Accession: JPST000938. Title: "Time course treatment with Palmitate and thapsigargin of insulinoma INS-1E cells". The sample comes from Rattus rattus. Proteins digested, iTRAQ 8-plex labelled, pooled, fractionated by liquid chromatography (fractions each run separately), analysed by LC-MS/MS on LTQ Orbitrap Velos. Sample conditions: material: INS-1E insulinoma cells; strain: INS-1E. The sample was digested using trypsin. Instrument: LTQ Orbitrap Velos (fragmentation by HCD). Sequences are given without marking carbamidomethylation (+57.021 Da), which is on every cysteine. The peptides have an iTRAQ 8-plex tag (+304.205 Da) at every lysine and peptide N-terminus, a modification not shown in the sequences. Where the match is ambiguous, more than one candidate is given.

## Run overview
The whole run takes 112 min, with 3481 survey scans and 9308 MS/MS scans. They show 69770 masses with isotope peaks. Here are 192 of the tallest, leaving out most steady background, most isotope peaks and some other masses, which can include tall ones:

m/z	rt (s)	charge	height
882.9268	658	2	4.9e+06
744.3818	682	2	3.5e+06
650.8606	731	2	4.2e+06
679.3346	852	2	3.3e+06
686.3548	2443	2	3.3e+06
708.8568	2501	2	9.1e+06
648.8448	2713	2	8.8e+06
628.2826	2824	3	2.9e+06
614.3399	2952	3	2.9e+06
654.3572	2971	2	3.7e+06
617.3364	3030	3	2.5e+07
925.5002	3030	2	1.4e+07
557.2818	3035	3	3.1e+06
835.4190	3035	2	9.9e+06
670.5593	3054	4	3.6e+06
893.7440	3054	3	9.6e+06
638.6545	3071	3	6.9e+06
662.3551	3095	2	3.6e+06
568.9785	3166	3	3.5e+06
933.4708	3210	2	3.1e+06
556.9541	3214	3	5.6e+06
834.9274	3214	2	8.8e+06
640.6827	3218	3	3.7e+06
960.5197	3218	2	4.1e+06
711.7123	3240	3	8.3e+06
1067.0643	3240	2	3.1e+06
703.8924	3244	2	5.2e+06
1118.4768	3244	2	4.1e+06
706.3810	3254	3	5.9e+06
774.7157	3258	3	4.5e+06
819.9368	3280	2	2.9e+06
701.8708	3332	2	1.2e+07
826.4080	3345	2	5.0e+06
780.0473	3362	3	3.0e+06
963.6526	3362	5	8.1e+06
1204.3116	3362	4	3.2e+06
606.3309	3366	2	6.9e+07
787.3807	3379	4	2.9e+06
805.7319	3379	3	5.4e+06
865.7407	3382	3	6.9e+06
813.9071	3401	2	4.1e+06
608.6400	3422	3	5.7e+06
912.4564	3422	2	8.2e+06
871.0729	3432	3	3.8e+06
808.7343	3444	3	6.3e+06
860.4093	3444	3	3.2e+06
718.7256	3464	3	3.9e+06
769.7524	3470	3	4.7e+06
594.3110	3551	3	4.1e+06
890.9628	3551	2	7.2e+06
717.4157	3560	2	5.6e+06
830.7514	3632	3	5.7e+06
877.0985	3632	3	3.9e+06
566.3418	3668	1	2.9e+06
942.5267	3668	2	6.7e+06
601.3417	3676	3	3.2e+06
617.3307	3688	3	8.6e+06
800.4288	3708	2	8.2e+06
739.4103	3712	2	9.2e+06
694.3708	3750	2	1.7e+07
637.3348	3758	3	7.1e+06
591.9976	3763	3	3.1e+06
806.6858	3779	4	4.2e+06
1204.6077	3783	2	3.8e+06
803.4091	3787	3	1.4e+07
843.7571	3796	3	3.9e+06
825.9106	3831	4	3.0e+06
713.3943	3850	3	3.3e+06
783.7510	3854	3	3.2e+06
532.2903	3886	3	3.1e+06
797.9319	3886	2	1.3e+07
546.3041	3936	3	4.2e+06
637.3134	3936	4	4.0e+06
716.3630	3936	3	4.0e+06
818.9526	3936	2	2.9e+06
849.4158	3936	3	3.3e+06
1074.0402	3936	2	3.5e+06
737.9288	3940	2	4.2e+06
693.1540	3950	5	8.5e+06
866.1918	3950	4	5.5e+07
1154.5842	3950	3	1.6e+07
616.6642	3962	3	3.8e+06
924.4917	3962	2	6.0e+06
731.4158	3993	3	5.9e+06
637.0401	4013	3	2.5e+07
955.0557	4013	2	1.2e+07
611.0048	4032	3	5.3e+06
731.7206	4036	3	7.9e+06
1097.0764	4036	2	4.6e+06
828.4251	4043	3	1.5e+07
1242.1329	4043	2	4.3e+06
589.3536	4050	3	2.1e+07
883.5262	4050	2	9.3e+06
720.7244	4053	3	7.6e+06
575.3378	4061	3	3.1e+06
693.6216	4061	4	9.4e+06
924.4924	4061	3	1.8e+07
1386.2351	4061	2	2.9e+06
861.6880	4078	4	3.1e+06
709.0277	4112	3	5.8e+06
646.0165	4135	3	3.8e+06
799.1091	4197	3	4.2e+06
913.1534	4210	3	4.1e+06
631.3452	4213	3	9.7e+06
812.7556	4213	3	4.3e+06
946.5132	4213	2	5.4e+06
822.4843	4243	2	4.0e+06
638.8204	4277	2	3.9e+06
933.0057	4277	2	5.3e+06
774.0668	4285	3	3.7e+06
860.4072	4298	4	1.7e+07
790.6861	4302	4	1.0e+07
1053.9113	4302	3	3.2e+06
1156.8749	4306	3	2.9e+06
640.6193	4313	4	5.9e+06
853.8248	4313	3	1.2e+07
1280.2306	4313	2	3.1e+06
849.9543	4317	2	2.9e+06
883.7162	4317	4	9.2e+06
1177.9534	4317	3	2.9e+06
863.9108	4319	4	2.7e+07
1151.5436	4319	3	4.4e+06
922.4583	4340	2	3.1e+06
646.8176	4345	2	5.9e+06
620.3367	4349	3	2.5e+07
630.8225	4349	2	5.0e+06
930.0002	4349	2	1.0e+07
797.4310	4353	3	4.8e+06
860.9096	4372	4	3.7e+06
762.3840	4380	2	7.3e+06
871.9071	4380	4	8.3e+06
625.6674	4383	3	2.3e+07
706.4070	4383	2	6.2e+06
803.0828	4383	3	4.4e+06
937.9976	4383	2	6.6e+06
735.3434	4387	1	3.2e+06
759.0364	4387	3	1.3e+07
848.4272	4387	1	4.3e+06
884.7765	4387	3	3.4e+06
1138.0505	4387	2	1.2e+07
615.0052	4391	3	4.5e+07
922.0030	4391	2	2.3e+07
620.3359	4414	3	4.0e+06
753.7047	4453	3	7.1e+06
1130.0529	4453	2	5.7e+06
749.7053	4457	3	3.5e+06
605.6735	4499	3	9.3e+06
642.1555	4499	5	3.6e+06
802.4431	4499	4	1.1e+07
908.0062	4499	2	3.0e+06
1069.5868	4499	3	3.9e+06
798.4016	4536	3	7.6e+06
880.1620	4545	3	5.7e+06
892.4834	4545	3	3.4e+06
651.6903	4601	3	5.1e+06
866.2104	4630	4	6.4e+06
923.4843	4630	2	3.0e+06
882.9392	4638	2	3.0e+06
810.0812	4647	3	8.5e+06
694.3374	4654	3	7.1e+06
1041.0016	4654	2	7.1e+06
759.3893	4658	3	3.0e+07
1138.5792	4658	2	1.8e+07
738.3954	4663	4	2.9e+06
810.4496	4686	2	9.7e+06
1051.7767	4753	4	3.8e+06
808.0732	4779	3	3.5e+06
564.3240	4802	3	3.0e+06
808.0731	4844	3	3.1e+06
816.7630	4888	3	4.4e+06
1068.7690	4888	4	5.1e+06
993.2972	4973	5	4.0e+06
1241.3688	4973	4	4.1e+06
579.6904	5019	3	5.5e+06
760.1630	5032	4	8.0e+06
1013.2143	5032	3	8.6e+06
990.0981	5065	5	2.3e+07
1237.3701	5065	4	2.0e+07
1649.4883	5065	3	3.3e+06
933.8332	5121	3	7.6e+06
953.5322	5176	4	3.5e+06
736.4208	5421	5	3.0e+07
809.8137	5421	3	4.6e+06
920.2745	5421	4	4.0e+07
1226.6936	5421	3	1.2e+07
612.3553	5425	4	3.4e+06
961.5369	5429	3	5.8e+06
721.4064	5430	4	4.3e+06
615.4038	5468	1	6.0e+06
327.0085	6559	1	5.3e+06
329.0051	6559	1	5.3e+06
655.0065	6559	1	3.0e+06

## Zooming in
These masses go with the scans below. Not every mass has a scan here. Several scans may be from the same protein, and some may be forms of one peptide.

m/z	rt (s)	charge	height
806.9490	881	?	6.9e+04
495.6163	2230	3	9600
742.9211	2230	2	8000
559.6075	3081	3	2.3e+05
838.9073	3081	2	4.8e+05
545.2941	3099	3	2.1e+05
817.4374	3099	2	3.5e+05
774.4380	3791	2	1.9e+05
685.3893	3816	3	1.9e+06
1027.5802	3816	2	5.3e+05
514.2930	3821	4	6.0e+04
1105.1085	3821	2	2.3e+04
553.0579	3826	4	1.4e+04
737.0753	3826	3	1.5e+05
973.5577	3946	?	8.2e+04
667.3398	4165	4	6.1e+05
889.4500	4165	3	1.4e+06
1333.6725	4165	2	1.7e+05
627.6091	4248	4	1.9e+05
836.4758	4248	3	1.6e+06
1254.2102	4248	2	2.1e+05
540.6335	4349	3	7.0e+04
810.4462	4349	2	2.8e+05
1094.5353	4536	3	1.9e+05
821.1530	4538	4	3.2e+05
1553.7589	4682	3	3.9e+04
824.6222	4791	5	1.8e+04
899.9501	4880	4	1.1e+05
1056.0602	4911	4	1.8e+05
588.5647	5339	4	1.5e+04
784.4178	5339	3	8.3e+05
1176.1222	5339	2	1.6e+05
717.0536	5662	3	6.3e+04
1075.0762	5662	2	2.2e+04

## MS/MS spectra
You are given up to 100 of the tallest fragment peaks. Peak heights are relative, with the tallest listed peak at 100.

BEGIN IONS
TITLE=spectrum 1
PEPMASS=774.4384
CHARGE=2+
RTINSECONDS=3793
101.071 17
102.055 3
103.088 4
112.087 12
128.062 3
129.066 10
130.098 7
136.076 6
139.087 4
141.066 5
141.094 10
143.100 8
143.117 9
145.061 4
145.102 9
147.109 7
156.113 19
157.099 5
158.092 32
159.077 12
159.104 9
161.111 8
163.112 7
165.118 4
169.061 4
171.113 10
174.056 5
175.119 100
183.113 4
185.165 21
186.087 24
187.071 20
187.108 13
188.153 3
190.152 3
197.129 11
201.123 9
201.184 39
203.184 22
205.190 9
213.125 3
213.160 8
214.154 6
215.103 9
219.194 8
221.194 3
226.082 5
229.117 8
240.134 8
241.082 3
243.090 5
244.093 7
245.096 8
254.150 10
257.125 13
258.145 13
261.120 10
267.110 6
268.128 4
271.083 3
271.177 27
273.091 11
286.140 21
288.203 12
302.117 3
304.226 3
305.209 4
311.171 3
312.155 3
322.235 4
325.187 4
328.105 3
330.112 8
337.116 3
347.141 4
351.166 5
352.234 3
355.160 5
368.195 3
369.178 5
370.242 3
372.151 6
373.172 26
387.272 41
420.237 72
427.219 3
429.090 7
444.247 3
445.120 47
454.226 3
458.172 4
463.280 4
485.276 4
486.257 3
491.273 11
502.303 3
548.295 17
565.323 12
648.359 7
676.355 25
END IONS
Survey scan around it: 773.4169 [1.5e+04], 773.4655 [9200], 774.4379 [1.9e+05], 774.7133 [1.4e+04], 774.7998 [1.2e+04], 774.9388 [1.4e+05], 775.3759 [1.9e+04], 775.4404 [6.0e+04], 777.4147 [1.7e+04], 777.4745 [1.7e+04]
What each peak is: {"175.119": "y1+ +R", "288.203": "y2+ +L", "420.237": "b1+ +D", "548.295": "b2+ +Q", "158.092": "y1-NH3+", "271.177": "y2-NH3+", "101.071": "immonium Q", "102.055": "immonium E", "112.087": "immonium R-NH3", "305.209": "cleaved tag"}
Leading candidate: DQAAVTEQLLR - 65%; else none of these - 35%

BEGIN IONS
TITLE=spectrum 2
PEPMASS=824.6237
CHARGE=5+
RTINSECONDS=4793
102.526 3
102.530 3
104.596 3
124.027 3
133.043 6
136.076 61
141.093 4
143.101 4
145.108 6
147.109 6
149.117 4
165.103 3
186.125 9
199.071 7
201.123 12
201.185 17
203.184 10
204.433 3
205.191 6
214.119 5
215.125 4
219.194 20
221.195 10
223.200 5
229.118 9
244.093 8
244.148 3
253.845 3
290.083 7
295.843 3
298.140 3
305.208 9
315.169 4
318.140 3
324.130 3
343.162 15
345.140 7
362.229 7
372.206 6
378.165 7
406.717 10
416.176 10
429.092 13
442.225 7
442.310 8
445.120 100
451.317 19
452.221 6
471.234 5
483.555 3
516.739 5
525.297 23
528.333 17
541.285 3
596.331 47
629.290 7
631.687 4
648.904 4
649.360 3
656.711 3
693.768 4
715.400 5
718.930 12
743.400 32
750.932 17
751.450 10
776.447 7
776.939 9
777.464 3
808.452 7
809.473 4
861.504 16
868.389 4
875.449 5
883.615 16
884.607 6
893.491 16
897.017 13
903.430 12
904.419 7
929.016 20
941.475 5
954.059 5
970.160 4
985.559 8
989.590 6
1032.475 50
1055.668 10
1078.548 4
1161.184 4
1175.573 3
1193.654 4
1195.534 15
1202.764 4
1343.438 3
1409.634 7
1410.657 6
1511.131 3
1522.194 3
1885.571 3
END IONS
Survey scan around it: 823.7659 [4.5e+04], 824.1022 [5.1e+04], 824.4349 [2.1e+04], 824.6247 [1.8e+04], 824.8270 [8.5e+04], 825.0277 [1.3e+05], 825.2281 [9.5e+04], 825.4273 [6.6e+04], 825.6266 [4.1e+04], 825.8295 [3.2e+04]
What each peak is: {"451.317": "y1+ +K", "883.615": "y2+ +K", "442.310": "y2++", "1055.668": "y4+ +GD", "528.333": "y4++", "648.904": "y6++ +QL", "750.932": "y8++ +GM(ox)", "362.229": "b1+ +G", "525.297": "b2+ +Y", "596.331": "b3+ +A", "743.400": "b4+ +F", "903.430": "b5+ +C", "1032.475": "b6+ +E", "1195.534": "b7+ +Y", "1409.634": "b9+ +VD", "718.930": "y8-CH4SO++", "715.400": "a4+", "315.169": "int(NVT)", "343.162": "int(DIN)", "345.140": "int(TDQ)", "378.165": "int(YVD)", "416.176": "int(TDQA)", "442.225": "int(VDIN)", "133.043": "immonium C(cam)", "136.076": "immonium Y", "305.208": "cleaved tag", "884.607": "y2+ 13C", "904.419": "b5+ 13C", "1410.657": "b9+ 13C"}
Leading candidate: GYAFCEYVDINVTDQAIAGLNGM(ox)QLGDKK - 90%

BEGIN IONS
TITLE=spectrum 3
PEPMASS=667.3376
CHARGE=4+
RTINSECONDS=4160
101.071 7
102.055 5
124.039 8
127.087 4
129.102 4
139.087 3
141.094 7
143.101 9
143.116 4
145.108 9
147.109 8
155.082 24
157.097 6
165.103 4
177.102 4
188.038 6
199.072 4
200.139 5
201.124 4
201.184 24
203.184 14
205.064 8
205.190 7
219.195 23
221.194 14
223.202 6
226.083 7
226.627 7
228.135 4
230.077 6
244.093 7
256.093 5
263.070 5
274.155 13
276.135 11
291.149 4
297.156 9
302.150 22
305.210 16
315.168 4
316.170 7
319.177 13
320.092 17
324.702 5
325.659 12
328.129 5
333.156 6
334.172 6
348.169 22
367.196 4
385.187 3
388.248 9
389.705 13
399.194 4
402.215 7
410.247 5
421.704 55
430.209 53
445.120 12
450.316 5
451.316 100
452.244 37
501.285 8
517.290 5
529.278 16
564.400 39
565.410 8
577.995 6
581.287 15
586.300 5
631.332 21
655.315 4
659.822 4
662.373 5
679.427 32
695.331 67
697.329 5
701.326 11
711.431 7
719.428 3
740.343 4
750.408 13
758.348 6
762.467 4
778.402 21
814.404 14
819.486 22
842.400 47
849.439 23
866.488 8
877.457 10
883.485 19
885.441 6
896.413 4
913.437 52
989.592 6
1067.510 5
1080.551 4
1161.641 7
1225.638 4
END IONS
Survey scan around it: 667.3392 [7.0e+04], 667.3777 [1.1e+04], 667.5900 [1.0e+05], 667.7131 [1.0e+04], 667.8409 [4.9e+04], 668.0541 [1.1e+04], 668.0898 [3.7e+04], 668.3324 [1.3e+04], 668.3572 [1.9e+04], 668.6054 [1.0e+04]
What each peak is: {"451.316": "y1+ +K", "564.400": "y2+ +L", "679.427": "y3+ +D", "883.485": "y5+ +GM(ox)", "1225.638": "y9+", "877.457": "y14++", "452.244": "b1+ +M(ox)", "581.287": "b2+ +E", "695.331": "b3+ +N", "842.400": "b4+ +F", "913.437": "b5+ +A", "1067.510": "b7+ +PG", "762.467": "y4-CH4SO+", "819.486": "y5-CH4SO+", "989.592": "y7-CH4SO+", "1161.641": "y9-CH4SO+", "517.290": "b2-CH4SO+", "631.332": "b3-CH4SO+", "778.402": "b4-CH4SO+", "849.439": "b5-CH4SO+", "896.413": "b5-NH3+", "814.404": "a4+", "885.441": "a5+", "228.135": "int(GIG)", "230.077": "int(GDG)", "302.150": "int(PGF)", "316.170": "int(FAP)", "320.092": "int(GM(ox)D)", "333.156": "int(NFA)", "430.209": "int(NFAP)", "529.278": "int(PGFQV)", "586.300": "int(PGFQVG)", "101.071": "immonium Q", "102.055": "immonium E", "305.210": "cleaved tag", "565.410": "y2+ 13C"}
Leading candidate: M(ox)ENFAPGFQVGDGIGM(ox)DLK - 99%

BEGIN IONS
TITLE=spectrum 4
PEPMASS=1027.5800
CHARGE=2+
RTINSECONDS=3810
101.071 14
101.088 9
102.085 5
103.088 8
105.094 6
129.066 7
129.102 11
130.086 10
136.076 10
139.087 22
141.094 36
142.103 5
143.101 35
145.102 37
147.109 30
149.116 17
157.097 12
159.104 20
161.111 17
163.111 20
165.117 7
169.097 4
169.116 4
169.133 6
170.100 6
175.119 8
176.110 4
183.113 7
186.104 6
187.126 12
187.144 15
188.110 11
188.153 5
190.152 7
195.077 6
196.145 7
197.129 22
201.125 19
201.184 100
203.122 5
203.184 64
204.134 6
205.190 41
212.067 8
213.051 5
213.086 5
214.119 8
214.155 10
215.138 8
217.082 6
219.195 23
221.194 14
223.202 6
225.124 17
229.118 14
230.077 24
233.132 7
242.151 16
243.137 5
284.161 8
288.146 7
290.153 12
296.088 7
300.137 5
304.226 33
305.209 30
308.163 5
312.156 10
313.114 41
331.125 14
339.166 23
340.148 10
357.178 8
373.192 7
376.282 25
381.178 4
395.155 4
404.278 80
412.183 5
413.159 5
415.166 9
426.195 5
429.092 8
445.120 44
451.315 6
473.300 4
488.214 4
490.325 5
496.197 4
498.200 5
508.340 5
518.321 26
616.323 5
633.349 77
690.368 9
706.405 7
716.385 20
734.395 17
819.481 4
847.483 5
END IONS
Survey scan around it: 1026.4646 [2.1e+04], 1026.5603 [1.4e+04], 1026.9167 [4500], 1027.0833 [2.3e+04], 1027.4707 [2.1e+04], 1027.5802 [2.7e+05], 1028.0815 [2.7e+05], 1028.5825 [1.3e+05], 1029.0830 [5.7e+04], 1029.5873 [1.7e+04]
What each peak is: {"451.315": "y1+ +K", "508.340": "y2+ +G", "404.278": "b1+ +V", "518.321": "b2+ +N", "633.349": "b3+ +D", "734.395": "b4+ +T", "847.483": "b5+ +I", "616.323": "b3-NH3+", "716.385": "b4-H2O+", "376.282": "a1+", "490.325": "a2+", "706.405": "a4+", "819.481": "a5+", "101.071": "immonium Q", "305.209": "cleaved tag"}
Leading candidate: VNDTIQIDLETGK - 99%

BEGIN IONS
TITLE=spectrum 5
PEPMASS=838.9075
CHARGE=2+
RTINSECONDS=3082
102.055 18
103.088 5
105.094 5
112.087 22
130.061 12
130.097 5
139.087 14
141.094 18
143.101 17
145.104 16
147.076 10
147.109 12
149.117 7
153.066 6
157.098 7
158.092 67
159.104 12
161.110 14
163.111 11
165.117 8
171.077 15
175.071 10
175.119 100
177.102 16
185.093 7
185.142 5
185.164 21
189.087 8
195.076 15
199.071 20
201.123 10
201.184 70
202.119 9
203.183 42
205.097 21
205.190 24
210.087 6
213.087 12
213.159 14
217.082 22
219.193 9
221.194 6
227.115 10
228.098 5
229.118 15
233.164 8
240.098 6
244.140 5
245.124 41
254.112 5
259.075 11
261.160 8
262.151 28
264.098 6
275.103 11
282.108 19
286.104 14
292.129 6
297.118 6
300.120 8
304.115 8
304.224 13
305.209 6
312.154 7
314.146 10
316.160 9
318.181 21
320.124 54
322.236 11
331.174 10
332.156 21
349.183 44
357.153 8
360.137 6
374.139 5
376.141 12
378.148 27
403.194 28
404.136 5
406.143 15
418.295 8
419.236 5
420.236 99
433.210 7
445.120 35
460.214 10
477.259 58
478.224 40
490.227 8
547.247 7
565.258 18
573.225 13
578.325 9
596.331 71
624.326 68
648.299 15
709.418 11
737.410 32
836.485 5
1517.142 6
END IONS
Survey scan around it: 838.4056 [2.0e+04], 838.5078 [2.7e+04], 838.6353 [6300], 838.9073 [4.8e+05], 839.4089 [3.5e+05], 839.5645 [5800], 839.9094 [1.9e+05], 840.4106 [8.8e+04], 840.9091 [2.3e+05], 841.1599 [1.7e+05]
What each peak is: {"175.119": "y1+ +R", "262.151": "y2+ +S", "349.183": "y3+ +S", "478.224": "y4+ +E", "565.258": "y5+ +S", "420.236": "b1+ +D", "477.259": "b2+ +G", "624.326": "b3+ +F", "737.410": "b4+ +L", "836.485": "b5+ +V", "158.092": "y1-NH3+", "244.140": "y2-H2O+", "245.124": "y2-NH3+", "331.174": "y3-H2O+", "332.156": "y3-NH3+", "460.214": "y4-H2O+", "547.247": "y5-H2O+", "648.299": "y6-CH4SO+", "596.331": "a3+", "709.418": "a4+", "147.076": "int(SS-CO)", "175.071": "int(SS)", "177.102": "int(GF-CO)", "185.164": "int(LV-CO)", "189.087": "int(SE-CO)", "199.071": "int(SE-H2O)", "201.123": "int(VE-CO)", "205.097": "int(GF)", "213.159": "int(LV)", "217.082": "int(SE)", "229.118": "int(VE)", "233.164": "int(FL-CO)", "261.160": "int(FL)", "286.104": "int(SES-H2O)", "304.115": "int(SES)", "318.181": "int(GFL)", "102.055": "immonium E", "112.087": "immonium R-NH3", "305.209": "cleaved tag"}
Leading candidate: DGFLVEM(ox)SESSR - 99%

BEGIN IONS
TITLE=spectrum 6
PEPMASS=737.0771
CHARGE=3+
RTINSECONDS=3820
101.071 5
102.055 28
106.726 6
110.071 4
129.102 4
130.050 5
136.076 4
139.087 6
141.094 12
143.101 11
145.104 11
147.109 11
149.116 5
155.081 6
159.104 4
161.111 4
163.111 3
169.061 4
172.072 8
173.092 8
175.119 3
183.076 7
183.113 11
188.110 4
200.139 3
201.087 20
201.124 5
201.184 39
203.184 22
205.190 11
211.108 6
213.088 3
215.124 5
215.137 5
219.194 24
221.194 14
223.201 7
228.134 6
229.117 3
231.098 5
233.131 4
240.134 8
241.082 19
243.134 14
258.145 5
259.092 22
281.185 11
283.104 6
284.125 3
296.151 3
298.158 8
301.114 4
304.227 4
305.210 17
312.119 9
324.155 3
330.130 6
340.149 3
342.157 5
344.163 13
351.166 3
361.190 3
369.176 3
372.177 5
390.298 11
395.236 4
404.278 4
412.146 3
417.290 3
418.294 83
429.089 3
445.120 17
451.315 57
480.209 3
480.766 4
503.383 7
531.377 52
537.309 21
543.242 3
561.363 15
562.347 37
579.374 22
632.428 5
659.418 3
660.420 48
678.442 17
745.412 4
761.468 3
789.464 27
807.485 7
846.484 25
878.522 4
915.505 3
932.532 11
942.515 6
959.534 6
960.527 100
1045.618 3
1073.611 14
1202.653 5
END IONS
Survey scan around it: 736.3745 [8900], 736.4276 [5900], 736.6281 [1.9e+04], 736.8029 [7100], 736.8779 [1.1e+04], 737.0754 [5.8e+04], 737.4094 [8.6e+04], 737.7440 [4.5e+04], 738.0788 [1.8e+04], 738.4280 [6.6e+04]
What each peak is: {"451.315": "y1+ +K", "579.374": "y2+ +Q", "678.442": "y3+ +V", "807.485": "y4+ +E", "878.522": "y5+ +A", "418.294": "b1+ +L", "531.377": "b2+ +L", "660.420": "b3+ +E", "789.464": "b4+ +E", "846.484": "b5+ +G", "960.527": "b6+ +N", "1073.611": "b7+ +I", "1202.653": "b8+ +E", "561.363": "y2-H2O+", "562.347": "y2-NH3+", "942.515": "b6-H2O+", "390.298": "a1+", "503.383": "a2+", "632.428": "a3+", "761.468": "a4+", "932.532": "a6+", "1045.618": "a7+", "172.072": "int(GN)", "173.092": "int(EA-CO)", "183.076": "int(EA-H2O)", "200.139": "int(NI-CO)", "201.087": "int(EA)", "201.124": "int(EV-CO)", "211.108": "int(EV-H2O)", "215.137": "int(LE-CO)", "228.134": "int(NI)", "229.117": "int(EV)", "231.098": "int(EE-CO)", "241.082": "int(EE-H2O)", "243.134": "int(LE)", "259.092": "int(EE)", "283.104": "int(EGN-H2O)", "301.114": "int(EGN)", "312.119": "int(EEA-H2O)", "330.130": "int(EEA)", "372.177": "int(LEE)", "101.071": "immonium Q", "102.055": "immonium E", "305.210": "cleaved tag"}
Leading candidate: LLEEGNIEEAEVQK - 99%

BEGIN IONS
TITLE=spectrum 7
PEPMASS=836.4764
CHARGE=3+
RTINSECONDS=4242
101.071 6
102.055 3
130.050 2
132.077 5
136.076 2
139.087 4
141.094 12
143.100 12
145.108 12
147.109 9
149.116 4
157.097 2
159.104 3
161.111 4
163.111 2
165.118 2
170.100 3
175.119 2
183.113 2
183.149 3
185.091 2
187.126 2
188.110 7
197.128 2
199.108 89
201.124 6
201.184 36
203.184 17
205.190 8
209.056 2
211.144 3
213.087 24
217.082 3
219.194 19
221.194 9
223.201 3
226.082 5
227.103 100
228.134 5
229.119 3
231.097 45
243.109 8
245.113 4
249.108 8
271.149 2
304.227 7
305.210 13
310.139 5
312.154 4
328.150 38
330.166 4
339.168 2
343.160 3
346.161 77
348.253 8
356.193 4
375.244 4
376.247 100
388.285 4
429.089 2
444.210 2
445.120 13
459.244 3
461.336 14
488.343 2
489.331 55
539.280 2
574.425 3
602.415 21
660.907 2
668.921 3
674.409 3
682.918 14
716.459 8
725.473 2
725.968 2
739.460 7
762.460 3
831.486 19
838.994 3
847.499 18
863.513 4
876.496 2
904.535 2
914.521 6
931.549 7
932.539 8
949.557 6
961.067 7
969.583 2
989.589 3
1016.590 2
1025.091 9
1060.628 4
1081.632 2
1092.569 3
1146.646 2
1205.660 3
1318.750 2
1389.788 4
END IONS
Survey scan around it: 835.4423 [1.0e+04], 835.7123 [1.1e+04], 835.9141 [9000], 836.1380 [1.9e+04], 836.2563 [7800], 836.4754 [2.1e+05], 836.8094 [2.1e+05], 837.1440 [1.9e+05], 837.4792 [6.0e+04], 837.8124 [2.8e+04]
What each peak is: {"249.108": "y2+ +ET", "346.161": "y3+ +P", "459.244": "y4+ +L", "376.247": "b1+ +A", "489.331": "b2+ +I", "602.415": "b3+ +L", "716.459": "b4+ +N", "831.486": "b5+ +D", "932.539": "b6+ +T", "682.918": "b7++ +K", "739.460": "b8++ +L", "847.499": "b10++ +TD", "961.067": "b12++ +IN", "1025.091": "b13++ +Q", "1081.632": "b14++ +L", "102.055": "y1-H2O+", "231.097": "y2-H2O+", "328.150": "y3-H2O+", "914.521": "b6-H2O+", "674.409": "b7-NH3++", "1016.590": "b13-NH3++", "348.253": "a1+", "461.336": "a2+", "574.425": "a3+", "904.535": "a6+", "183.149": "int(LP-CO)", "199.108": "int(PE-CO)", "201.124": "int(DI-CO)", "211.144": "int(LP)", "217.082": "int(DT)", "227.103": "int(PE)", "228.134": "int(LN)", "229.119": "int(DI)", "243.109": "int(NQ)", "312.154": "int(LTD-H2O)", "330.166": "int(LTD)", "343.160": "int(LND)", "356.193": "int(INQ)", "444.210": "int(LNDT)", "762.460": "int(DTKL)", "101.071": "immonium Q", "305.210": "cleaved tag"}
Leading candidate: AILNDTKLTDINQLPET - 99%

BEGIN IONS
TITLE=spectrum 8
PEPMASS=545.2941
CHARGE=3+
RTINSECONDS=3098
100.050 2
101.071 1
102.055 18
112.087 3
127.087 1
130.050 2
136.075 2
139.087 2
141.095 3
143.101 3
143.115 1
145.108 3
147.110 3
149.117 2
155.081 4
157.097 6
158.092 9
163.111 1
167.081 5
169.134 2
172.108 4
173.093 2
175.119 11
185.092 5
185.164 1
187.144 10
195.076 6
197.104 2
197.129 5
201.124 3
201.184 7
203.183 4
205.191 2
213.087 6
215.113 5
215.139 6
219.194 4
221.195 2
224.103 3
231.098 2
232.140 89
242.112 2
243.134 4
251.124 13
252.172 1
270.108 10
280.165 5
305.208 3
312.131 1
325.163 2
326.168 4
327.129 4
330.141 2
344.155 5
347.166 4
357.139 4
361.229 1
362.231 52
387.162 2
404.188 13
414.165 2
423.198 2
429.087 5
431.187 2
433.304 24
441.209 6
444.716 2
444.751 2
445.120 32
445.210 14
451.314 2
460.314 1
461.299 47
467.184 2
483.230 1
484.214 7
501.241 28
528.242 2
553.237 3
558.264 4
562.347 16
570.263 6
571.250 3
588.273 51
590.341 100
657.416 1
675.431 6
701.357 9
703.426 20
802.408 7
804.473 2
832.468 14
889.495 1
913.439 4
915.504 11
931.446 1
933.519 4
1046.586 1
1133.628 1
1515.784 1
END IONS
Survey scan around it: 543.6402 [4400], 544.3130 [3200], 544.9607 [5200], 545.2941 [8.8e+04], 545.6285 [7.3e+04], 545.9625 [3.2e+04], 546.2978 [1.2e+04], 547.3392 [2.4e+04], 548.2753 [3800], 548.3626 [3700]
What each peak is: {"175.119": "y1+ +R", "232.140": "y2+ +G", "347.166": "y3+ +D", "404.188": "y4+ +G", "501.241": "y5+ +P", "251.124": "y5++", "588.273": "y6+ +S", "701.357": "y7+ +I", "802.408": "y8+ +T", "931.446": "y9+ +E", "362.231": "b1+ +G", "461.299": "b2+ +V", "590.341": "b3+ +E", "703.426": "b4+ +I", "832.468": "b5+ +E", "933.519": "b6+ +T", "1133.628": "b8+ +IS", "158.092": "y1-NH3+", "215.113": "y2-NH3+", "330.141": "y3-NH3+", "387.162": "y4-NH3+", "483.230": "y5-H2O+", "484.214": "y5-NH3+", "570.263": "y6-H2O+", "571.250": "y6-NH3+", "913.439": "y9-H2O+", "915.504": "b6-H2O+", "433.304": "a2+", "562.347": "a3+", "675.431": "a4+", "804.473": "a5+", "127.087": "int(PG-CO)", "155.081": "int(PG)", "157.097": "int(SP-CO)", "167.081": "int(SP-H2O)", "185.092": "int(SP)", "187.144": "int(TI-CO)", "197.129": "int(TI-H2O)", "201.124": "int(IS)", "213.087": "int(ET-H2O)", "215.139": "int(TI)", "224.103": "int(SPG-H2O)", "231.098": "int(ET)", "242.112": "int(SPG)", "243.134": "int(EI)", "270.108": "int(PGD)", "327.129": "int(PGDG)", "357.139": "int(SPGD)", "102.055": "immonium E", "112.087": "immonium R-NH3", "305.208": "cleaved tag"}
Leading candidate: GVEIETISPGDGR - 99%

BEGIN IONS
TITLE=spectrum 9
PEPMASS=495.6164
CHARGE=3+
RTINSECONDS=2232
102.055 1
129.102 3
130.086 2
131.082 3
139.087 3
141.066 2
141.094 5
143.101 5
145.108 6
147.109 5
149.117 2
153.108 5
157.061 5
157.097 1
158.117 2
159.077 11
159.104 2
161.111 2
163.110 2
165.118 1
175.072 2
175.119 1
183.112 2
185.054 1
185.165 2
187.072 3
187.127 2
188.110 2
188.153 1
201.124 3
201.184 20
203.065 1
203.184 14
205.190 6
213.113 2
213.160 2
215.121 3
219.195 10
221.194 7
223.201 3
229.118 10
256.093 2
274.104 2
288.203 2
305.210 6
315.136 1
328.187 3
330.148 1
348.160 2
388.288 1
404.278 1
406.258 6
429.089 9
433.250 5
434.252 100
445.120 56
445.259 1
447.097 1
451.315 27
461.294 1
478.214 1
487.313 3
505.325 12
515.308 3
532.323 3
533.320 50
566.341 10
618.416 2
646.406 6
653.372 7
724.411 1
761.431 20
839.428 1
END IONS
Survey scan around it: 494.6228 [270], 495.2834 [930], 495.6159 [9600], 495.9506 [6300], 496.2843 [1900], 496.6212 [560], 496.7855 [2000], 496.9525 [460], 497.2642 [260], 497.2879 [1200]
What each peak is: {"451.315": "y1+ +K", "566.341": "y2+ +D", "653.372": "y3+ +S", "724.411": "y4+ +A", "839.428": "y5+ +D", "434.252": "b1+ +E", "533.320": "b2+ +V", "646.406": "b3+ +L", "761.431": "b4+ +D", "515.308": "b2-H2O+", "406.258": "a1+", "505.325": "a2+", "131.082": "int(AS-CO)", "141.066": "int(AS-H2O)", "159.077": "int(AS)", "175.072": "int(SD-CO)", "185.054": "int(SD-H2O)", "185.165": "int(VL-CO)", "187.072": "int(DA)", "201.124": "int(LD-CO)", "203.065": "int(SD)", "213.160": "int(VL)", "229.118": "int(LD)", "256.093": "int(DAS-H2O)", "274.104": "int(DAS)", "328.187": "int(VLD)", "102.055": "immonium E", "305.210": "cleaved tag"}
Leading candidate: EVLDASDK - 99%

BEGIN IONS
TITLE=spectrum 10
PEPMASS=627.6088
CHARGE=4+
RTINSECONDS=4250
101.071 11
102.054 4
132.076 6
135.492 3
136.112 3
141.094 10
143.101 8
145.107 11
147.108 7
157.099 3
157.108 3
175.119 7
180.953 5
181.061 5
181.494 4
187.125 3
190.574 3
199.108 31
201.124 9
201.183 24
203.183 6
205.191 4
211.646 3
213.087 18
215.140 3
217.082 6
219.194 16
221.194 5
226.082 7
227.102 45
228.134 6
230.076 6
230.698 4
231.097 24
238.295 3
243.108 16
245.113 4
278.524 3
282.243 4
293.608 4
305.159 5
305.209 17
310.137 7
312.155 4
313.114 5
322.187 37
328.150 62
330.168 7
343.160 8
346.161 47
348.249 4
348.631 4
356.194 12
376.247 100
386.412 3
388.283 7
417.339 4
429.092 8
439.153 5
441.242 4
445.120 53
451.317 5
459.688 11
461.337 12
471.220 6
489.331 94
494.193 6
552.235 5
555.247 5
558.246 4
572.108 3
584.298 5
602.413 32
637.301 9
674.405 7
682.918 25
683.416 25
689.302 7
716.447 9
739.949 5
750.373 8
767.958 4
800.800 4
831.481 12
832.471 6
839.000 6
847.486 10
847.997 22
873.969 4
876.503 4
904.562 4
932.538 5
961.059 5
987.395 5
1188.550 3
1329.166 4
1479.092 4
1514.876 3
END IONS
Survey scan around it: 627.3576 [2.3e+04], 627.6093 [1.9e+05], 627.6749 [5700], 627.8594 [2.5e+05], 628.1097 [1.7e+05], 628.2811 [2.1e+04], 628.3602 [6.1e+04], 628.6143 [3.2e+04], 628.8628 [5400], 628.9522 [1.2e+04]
The same neutral mass as scan 7, at another charge and at about the same time. Recurring here: that scan's b3+, b4+, b5+, b6+, b7++, b10++, b12++ and y3+.
What each peak is: {"346.161": "y3+ +PET", "376.247": "b1+ +A", "489.331": "b2+ +I", "602.413": "b3+ +L", "716.447": "b4+ +N", "831.481": "b5+ +D", "932.538": "b6+ +T", "682.918": "b7++ +K", "847.486": "b10++ +LTD", "961.059": "b12++ +IN", "102.054": "y1-H2O+", "231.097": "y2-H2O+", "328.150": "y3-H2O+", "674.405": "b7-NH3++", "348.249": "a1+", "461.337": "a2+", "199.108": "int(PE-CO)", "215.140": "int(LT)", "217.082": "int(DT)", "227.102": "int(PE)", "228.134": "int(LN)", "230.076": "int(ND)", "243.108": "int(NQ)", "312.155": "int(LTD-H2O)", "330.168": "int(LTD)", "343.160": "int(LND)", "356.194": "int(INQ)", "471.220": "int(DINQ)", "101.071": "immonium Q", "305.209": "cleaved tag", "683.416": "b7++ 13C", "832.471": "b5+ 13C"}
Leading candidate: AILNDTKLTDINQLPET - 99%

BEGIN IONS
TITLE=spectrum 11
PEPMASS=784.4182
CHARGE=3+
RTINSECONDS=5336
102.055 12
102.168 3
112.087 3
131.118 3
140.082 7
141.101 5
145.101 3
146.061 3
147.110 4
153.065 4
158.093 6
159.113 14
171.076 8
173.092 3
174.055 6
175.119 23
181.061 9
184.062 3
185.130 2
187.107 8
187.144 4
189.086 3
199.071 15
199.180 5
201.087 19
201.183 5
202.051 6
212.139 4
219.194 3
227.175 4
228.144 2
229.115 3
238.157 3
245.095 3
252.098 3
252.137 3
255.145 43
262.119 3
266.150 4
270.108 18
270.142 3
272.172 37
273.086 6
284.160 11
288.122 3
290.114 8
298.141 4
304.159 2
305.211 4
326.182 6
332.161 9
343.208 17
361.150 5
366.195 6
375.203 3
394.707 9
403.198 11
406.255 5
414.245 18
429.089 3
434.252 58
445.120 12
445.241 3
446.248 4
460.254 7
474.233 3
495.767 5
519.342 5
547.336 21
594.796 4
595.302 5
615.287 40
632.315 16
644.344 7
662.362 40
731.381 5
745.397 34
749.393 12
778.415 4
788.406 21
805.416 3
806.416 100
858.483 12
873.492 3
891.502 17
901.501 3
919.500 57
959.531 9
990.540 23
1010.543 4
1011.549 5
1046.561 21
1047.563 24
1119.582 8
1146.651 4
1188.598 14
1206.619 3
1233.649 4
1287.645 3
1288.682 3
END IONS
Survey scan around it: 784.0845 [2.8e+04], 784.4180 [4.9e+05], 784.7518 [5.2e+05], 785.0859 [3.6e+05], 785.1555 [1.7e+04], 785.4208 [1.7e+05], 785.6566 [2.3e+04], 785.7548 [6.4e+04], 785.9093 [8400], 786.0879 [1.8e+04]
What each peak is: {"175.119": "y1+ +R", "272.172": "y2+ +P", "343.208": "y3+ +A", "414.245": "y4+ +A", "632.315": "y5+ +W(diox)", "745.397": "y6+ +I", "858.483": "y7+ +L", "959.531": "y8+ +T", "1046.561": "y9+ +S", "434.252": "b1+ +E", "547.336": "b2+ +L", "662.362": "b3+ +D", "749.393": "b4+ +S", "806.416": "b5+ +G", "919.500": "b6+ +L", "990.540": "b7+ +A", "1119.582": "b8+ +E", "1206.619": "b9+ +S", "158.093": "y1-NH3+", "255.145": "y2-NH3+", "326.182": "y3-NH3+", "615.287": "y5-NH3+", "731.381": "b4-H2O+", "788.406": "b5-H2O+", "1188.598": "b9-H2O+", "406.255": "a1+", "519.342": "a2+", "891.502": "a6+", "778.415": "precursor-H2O+++", "159.113": "int(SV-CO)", "171.076": "int(ST-H2O)", "173.092": "int(AE-CO)", "185.130": "int(LA)", "187.107": "int(SV)", "189.086": "int(ST)", "199.180": "int(LI-CO)", "201.087": "int(AE)", "227.175": "int(LI)", "229.115": "int(LD)", "262.119": "int(W(diox)A-CO)", "270.108": "int(AES-H2O)", "288.122": "int(AES)", "290.114": "int(W(diox)A)", "332.161": "int(IW(diox))", "361.150": "int(W(diox)AA)", "403.198": "int(IW(diox)A)", "445.241": "int(LIW(diox))", "474.233": "int(IW(diox)AA)", "102.055": "immonium E", "112.087": "immonium R-NH3", "305.211": "cleaved tag", "1047.563": "y9+ 13C"}
Leading candidate: ELDSGLAESVSTLIW(diox)AAPR - 90%

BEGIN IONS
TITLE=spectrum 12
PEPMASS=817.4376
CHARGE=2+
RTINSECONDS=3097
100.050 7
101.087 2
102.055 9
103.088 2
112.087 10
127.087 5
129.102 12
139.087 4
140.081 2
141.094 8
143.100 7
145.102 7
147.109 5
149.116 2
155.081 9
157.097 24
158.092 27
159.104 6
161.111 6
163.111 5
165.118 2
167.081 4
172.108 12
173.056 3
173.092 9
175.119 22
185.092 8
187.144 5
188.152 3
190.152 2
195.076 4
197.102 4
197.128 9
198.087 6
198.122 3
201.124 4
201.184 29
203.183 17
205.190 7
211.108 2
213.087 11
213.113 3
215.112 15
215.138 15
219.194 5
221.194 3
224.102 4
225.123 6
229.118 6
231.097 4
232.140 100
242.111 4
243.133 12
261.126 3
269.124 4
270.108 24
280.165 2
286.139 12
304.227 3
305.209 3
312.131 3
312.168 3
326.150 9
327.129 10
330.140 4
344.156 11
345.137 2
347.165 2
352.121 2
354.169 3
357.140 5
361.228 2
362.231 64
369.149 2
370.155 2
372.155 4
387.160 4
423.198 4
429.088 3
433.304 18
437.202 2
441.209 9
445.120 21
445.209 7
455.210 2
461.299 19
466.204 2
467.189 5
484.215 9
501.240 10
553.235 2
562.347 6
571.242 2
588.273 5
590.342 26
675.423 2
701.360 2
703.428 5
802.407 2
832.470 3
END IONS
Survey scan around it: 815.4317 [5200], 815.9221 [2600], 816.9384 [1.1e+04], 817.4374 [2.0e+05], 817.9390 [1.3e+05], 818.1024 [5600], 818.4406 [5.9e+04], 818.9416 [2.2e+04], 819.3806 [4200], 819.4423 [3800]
The same neutral mass as scan 8, in a different charge state and at about the same time. Recurring here: scan 8's b5+, y1+, y2+, y3+, y5+, y6+, y7+ and y8+.
What each peak is: {"175.119": "y1+ +R", "232.140": "y2+ +G", "347.165": "y3+ +D", "501.240": "y5+ +PG", "588.273": "y6+ +S", "701.360": "y7+ +I", "802.407": "y8+ +T", "362.231": "b1+ +G", "461.299": "b2+ +V", "590.342": "b3+ +E", "703.428": "b4+ +I", "832.470": "b5+ +E", "158.092": "y1-NH3+", "215.112": "y2-NH3+", "330.140": "y3-NH3+", "387.160": "y4-NH3+", "484.215": "y5-NH3+", "571.242": "y6-NH3+", "433.304": "a2+", "562.347": "a3+", "675.423": "a4+", "127.087": "int(PG-CO)", "155.081": "int(PG)", "157.097": "int(SP-CO)", "167.081": "int(SP-H2O)", "173.056": "int(GD)", "185.092": "int(SP)", "187.144": "int(TI-CO)", "197.128": "int(TI-H2O)", "201.124": "int(IS)", "211.108": "int(VE-H2O)", "213.087": "int(ET-H2O)", "215.138": "int(TI)", "224.102": "int(SPG-H2O)", "225.123": "int(EI-H2O)", "229.118": "int(VE)", "231.097": "int(ET)", "242.111": "int(SPG)", "243.133": "int(EI)", "270.108": "int(PGD)", "327.129": "int(PGDG)", "357.140": "int(SPGD)", "102.055": "immonium E", "112.087": "immonium R-NH3", "305.209": "cleaved tag"}
Leading candidate: GVEIETISPGDGR - 99%

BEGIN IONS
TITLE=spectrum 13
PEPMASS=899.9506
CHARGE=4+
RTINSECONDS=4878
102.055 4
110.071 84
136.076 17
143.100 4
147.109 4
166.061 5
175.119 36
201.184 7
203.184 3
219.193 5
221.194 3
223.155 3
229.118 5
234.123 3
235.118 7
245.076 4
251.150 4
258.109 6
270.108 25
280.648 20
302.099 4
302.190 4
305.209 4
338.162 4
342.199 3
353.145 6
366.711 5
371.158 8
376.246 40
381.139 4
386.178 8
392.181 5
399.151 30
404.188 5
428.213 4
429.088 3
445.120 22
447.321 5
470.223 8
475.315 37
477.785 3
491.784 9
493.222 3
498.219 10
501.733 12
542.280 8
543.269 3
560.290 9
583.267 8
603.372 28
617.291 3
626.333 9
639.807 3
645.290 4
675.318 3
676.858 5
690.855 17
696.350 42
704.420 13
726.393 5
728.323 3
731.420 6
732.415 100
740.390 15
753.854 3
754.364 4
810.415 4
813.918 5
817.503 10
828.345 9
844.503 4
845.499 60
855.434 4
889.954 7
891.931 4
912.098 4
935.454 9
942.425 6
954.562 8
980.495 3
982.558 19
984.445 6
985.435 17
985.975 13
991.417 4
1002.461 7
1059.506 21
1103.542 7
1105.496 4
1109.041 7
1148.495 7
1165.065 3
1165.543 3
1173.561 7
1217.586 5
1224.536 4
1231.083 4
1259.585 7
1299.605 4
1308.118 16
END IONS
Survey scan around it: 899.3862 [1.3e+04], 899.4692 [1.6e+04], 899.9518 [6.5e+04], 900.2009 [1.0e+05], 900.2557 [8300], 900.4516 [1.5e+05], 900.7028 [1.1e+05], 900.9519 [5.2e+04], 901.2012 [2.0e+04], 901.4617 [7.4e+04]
What each peak is: {"175.119": "y1+ +R", "404.188": "y3+ +ND", "560.290": "y4+ +R", "280.648": "y4++", "675.318": "y5+ +D", "338.162": "y5++", "1002.461": "y8+ +PTE", "501.733": "y8++", "583.267": "y9++ +Y", "639.807": "y10++ +L", "696.350": "y11++ +L", "753.854": "y12++ +D", "810.415": "y13++ +I", "891.931": "y14++ +Y", "935.454": "y15++ +S", "985.975": "y16++ +T", "1059.506": "y17++ +F", "1109.041": "y18++ +V", "1173.561": "y19++ +E", "1231.083": "y20++ +D", "1259.585": "y21++ +G", "1308.118": "y22++ +P", "376.246": "b1+ +A", "475.315": "b2+ +V", "603.372": "b3+ +Q", "732.415": "b4+ +E", "845.499": "b5+ +I", "982.558": "b6+ +H", "491.784": "b6++", "626.333": "b9++ +PGD", "690.855": "b10++ +E", "740.390": "b11++ +V", "813.918": "b12++ +F", "1103.542": "b17++", "386.178": "y3-H2O+", "542.280": "y4-H2O+", "543.269": "y4-NH3+", "984.445": "y8-H2O+", "985.435": "y8-NH3+", "493.222": "y8-NH3++", "1148.495": "y9-NH3+", "1165.065": "y19-NH3++", "1299.605": "y22-NH3++", "855.434": "b13-H2O++", "980.495": "b15-H2O++", "447.321": "a2+", "704.420": "a4+", "817.503": "a5+", "954.562": "a6+", "223.155": "int(IH-CO)", "229.118": "int(EV)", "235.118": "int(HP)", "245.076": "int(DE)", "251.150": "int(IH)", "258.109": "int(QE)", "270.108": "int(PGD)", "302.099": "int(GDE)", "342.199": "int(IDL)", "392.181": "int(YID)", "399.151": "int(PGDE)", "498.219": "int(PGDEV)", "645.290": "int(PGDEVF)", "102.055": "immonium E", "110.071": "immonium H", "136.076": "immonium Y", "305.209": "cleaved tag", "754.364": "y12++ 13C"}
Leading candidate: AVQEIHPGDEVFTSYIDLLYPTEDRNDR - 99%

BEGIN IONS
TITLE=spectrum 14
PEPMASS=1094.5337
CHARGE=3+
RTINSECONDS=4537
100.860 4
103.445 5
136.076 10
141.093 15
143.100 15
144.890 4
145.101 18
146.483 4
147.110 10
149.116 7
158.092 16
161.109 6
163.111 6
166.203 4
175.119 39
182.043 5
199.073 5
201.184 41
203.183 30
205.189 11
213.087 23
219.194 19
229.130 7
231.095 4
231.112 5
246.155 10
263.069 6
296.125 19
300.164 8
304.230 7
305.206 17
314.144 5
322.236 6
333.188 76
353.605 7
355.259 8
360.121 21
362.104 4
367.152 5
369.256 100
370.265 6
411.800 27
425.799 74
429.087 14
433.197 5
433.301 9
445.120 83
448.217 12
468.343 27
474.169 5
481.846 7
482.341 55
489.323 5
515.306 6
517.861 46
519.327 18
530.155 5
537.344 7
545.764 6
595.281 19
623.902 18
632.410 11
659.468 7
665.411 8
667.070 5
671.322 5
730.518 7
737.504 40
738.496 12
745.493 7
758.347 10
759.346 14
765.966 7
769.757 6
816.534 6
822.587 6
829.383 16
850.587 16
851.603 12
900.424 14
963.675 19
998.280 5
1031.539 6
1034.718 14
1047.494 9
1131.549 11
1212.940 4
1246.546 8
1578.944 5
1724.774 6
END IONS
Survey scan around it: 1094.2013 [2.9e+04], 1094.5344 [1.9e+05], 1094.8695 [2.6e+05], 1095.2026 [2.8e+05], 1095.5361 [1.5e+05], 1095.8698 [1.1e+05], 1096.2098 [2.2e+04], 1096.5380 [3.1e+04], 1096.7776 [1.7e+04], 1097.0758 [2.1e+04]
What each peak is: {"175.119": "y1+ +R", "246.155": "y2+ +A", "333.188": "y3+ +S", "448.217": "y4+ +D", "595.281": "y5+ +F", "758.347": "y6+ +Y", "829.383": "y7+ +A", "900.424": "y8+ +A", "1047.494": "y9+ +F", "737.504": "b1+ +K", "369.256": "b1++", "850.587": "b2+ +L", "425.799": "b2++", "963.675": "b3+ +L", "482.341": "b3++", "1034.718": "b4+ +A", "517.861": "b4++", "623.902": "b6++ +PD", "158.092": "y1-NH3+", "229.130": "y2-NH3+", "822.587": "a2+", "213.087": "int(PD)", "231.095": "int(TE)", "263.069": "int(DM(ox))", "360.121": "int(PDM(ox))", "136.076": "immonium Y", "738.496": "b1+ 13C", "851.603": "b2+ 13C"}
Leading candidate: KLLAPDM(ox)FTESDDM(ox)FAAYFDSAR - 99%

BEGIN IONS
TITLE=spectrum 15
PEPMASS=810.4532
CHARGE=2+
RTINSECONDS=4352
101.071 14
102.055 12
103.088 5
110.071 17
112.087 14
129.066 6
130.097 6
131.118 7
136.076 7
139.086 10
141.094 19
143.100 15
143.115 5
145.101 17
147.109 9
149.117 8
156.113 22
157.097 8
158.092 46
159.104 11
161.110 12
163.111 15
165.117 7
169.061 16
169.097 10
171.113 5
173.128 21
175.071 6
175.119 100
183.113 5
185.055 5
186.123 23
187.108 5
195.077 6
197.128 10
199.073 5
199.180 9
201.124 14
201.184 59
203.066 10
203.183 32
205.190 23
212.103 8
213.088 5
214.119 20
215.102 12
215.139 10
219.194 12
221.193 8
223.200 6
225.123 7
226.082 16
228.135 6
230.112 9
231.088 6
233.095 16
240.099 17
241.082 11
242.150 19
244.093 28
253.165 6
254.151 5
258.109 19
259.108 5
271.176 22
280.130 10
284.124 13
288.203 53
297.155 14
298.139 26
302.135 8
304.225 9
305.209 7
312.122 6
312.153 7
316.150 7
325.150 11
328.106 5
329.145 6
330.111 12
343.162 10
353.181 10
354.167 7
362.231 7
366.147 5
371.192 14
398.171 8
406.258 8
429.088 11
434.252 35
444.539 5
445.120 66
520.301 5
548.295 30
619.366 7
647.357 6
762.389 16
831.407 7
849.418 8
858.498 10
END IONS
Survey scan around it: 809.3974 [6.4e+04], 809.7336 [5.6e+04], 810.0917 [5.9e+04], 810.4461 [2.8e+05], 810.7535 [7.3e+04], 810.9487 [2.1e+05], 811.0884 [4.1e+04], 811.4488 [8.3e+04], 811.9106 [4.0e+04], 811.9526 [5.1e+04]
What each peak is: {"175.119": "y1+ +R", "288.203": "y2+ +L", "858.498": "y7+", "434.252": "b1+ +E", "548.295": "b2+ +N", "647.357": "b3+ +V", "762.389": "b4+ +D", "849.418": "b5+ +S", "158.092": "y1-NH3+", "271.176": "y2-NH3+", "831.407": "b5-H2O+", "406.258": "a1+", "520.301": "a2+", "619.366": "a3+", "284.124": "int(VDS-H2O)", "298.139": "int(DSL-H2O)", "302.135": "int(VDS)", "316.150": "int(DSL)", "329.145": "int(NVD)", "353.181": "int(IQE-H2O)", "371.192": "int(IQE)", "101.071": "immonium Q", "102.055": "immonium E", "112.087": "immonium R-NH3", "305.209": "cleaved tag"}
Leading candidate: ENVDSLIQELR - 90%

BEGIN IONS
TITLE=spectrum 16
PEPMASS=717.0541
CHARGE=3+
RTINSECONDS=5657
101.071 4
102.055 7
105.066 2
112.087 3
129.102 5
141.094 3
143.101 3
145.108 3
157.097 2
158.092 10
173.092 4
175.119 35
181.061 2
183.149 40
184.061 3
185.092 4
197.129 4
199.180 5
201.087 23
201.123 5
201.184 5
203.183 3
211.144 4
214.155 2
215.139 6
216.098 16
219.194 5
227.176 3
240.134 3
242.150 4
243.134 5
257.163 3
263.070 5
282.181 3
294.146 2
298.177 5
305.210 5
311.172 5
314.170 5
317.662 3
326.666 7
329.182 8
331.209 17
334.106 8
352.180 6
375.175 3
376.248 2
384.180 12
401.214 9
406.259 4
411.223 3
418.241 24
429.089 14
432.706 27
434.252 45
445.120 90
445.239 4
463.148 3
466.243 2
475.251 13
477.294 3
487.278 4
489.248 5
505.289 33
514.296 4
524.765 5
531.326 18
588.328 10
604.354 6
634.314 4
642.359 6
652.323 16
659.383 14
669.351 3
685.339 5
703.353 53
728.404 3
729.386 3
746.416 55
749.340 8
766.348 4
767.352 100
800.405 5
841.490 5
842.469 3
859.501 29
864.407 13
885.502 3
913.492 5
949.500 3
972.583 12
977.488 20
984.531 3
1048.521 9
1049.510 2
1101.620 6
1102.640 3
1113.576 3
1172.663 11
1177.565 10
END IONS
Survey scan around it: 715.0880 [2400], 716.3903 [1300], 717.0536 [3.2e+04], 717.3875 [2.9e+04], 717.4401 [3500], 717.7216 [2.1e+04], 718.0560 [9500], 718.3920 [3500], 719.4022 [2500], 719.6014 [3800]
What each peak is: {"175.119": "y1+ +R", "331.209": "y3+ +GV", "418.241": "y4+ +S", "531.326": "y5+ +L", "659.383": "y6+ +Q", "746.416": "y7+ +S", "859.501": "y8+ +L", "972.583": "y9+ +L", "1101.620": "y10+ +E", "1172.663": "y11+ +A", "434.252": "b1+ +E", "505.289": "b2+ +A", "652.323": "b3+ +M(ox)", "767.352": "b4+ +D", "864.407": "b5+ +P", "977.488": "b6+ +I", "1048.521": "b7+ +A", "1177.565": "b8+ +E", "158.092": "y1-NH3+", "257.163": "y2-NH3+", "401.214": "y4-NH3+", "514.296": "y5-NH3+", "642.359": "y6-NH3+", "728.404": "y7-H2O+", "729.386": "y7-NH3+", "841.490": "y8-H2O+", "842.469": "y8-NH3+", "487.278": "b2-H2O+", "588.328": "b3-CH4SO+", "634.314": "b3-H2O+", "703.353": "b4-CH4SO+", "749.340": "b4-H2O+", "800.405": "b5-CH4SO+", "913.492": "b6-CH4SO+", "984.531": "b7-CH4SO+", "1113.576": "b8-CH4SO+", "406.259": "a1+", "477.294": "a2+", "949.500": "a6+", "129.102": "int(GV-CO)", "157.097": "int(GV)", "173.092": "int(AE-CO)", "183.149": "int(PI-CO)", "199.180": "int(LL-CO)", "201.087": "int(AE)", "201.123": "int(LS)", "211.144": "int(PI)", "214.155": "int(QL-CO)", "215.139": "int(EL-CO)", "216.098": "int(SQ)", "227.176": "int(LL)", "242.150": "int(QL)", "243.134": "int(EL)", "263.070": "int(M(ox)D)", "282.181": "int(PIA)", "311.172": "int(LSQ-H2O)", "314.170": "int(IAE)", "329.182": "int(LSQ)", "334.106": "int(AM(ox)D)", "411.223": "int(PIAE)", "101.071": "immonium Q", "102.055": "immonium E", "112.087": "immonium R-NH3", "305.210": "cleaved tag", "1049.510": "b7+ 13C", "1102.640": "y10+ 13C"}
Leading candidate: EAM(ox)DPIAELLSQLSGVR - 99%

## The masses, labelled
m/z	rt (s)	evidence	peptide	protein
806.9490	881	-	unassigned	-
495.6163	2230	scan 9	EVLDASDK	Prp4k
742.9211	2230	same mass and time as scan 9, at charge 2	EVLDASDK	Prp4k
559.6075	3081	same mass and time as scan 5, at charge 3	DGFLVEM(ox)SESSR	Abr
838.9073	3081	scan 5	DGFLVEM(ox)SESSR	Abr
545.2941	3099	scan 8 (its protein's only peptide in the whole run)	GVEIETISPGDGR	Fkbp1b (rests on one peptide)
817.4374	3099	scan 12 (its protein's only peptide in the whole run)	GVEIETISPGDGR	Fkbp1b (rests on one peptide)
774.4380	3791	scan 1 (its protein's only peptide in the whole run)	DQAAVTEQLLR (uncertain)	Dhdds, if the peptide is right (rests on one peptide)
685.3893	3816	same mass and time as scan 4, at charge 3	VNDTIQIDLETGK	Rps4x
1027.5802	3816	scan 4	VNDTIQIDLETGK	Rps4x
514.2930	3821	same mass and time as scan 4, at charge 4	VNDTIQIDLETGK	Rps4x
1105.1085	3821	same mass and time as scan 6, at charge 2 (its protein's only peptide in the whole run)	LLEEGNIEEAEVQK	Osbpl3 (rests on one peptide)
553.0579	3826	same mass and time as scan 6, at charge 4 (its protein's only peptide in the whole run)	LLEEGNIEEAEVQK	Osbpl3 (rests on one peptide)
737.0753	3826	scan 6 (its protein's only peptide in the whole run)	LLEEGNIEEAEVQK	Osbpl3 (rests on one peptide)
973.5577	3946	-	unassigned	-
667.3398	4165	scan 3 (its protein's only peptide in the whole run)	M(ox)ENFAPGFQVGDGIGM(ox)DLK	Riok3 (rests on one peptide)
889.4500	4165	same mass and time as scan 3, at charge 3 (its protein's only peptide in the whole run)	M(ox)ENFAPGFQVGDGIGM(ox)DLK	Riok3 (rests on one peptide)
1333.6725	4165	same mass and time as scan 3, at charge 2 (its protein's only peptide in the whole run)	M(ox)ENFAPGFQVGDGIGM(ox)DLK	Riok3 (rests on one peptide)
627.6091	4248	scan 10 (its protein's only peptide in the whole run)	AILNDTKLTDINQLPET	Rabep1 (rests on one peptide)
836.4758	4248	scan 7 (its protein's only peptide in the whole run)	AILNDTKLTDINQLPET	Rabep1 (rests on one peptide)
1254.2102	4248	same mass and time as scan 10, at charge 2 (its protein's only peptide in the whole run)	AILNDTKLTDINQLPET	Rabep1 (rests on one peptide)
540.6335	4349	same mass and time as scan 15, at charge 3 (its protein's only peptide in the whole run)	ENVDSLIQELR	Vps45 (rests on one peptide)
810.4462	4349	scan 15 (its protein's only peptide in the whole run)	ENVDSLIQELR	Vps45 (rests on one peptide)
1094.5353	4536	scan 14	KLLAPDM(ox)FTESDDM(ox)FAAYFDSAR	Prp4k
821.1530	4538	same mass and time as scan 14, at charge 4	KLLAPDM(ox)FTESDDM(ox)FAAYFDSAR	Prp4k
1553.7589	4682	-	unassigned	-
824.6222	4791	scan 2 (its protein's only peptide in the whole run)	GYAFCEYVDINVTDQAIAGLNGM(ox)QLGDKK	U2af2 (rests on one peptide)
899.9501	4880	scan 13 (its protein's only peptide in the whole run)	AVQEIHPGDEVFTSYIDLLYPTEDRNDR	Smyd2 (rests on one peptide)
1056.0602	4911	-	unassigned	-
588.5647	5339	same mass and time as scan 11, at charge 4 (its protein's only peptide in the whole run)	ELDSGLAESVSTLIW(diox)AAPR	Ist1 (rests on one peptide)
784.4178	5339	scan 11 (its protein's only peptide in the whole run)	ELDSGLAESVSTLIW(diox)AAPR	Ist1 (rests on one peptide)
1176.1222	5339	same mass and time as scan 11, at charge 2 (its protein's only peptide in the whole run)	ELDSGLAESVSTLIW(diox)AAPR	Ist1 (rests on one peptide)
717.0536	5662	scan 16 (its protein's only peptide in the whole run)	EAM(ox)DPIAELLSQLSGVR	Kcmf1 (rests on one peptide)
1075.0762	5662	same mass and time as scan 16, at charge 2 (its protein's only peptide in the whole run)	EAM(ox)DPIAELLSQLSGVR	Kcmf1 (rests on one peptide)

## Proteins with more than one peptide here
- Scans 9 and 14: 2 peptides of Serine/threonine-protein kinase PRP4 homolog (Prp4k, Q5RKH1, Rattus norvegicus). These scans cover residues 83-90 and 626-648 of its 1007 residues.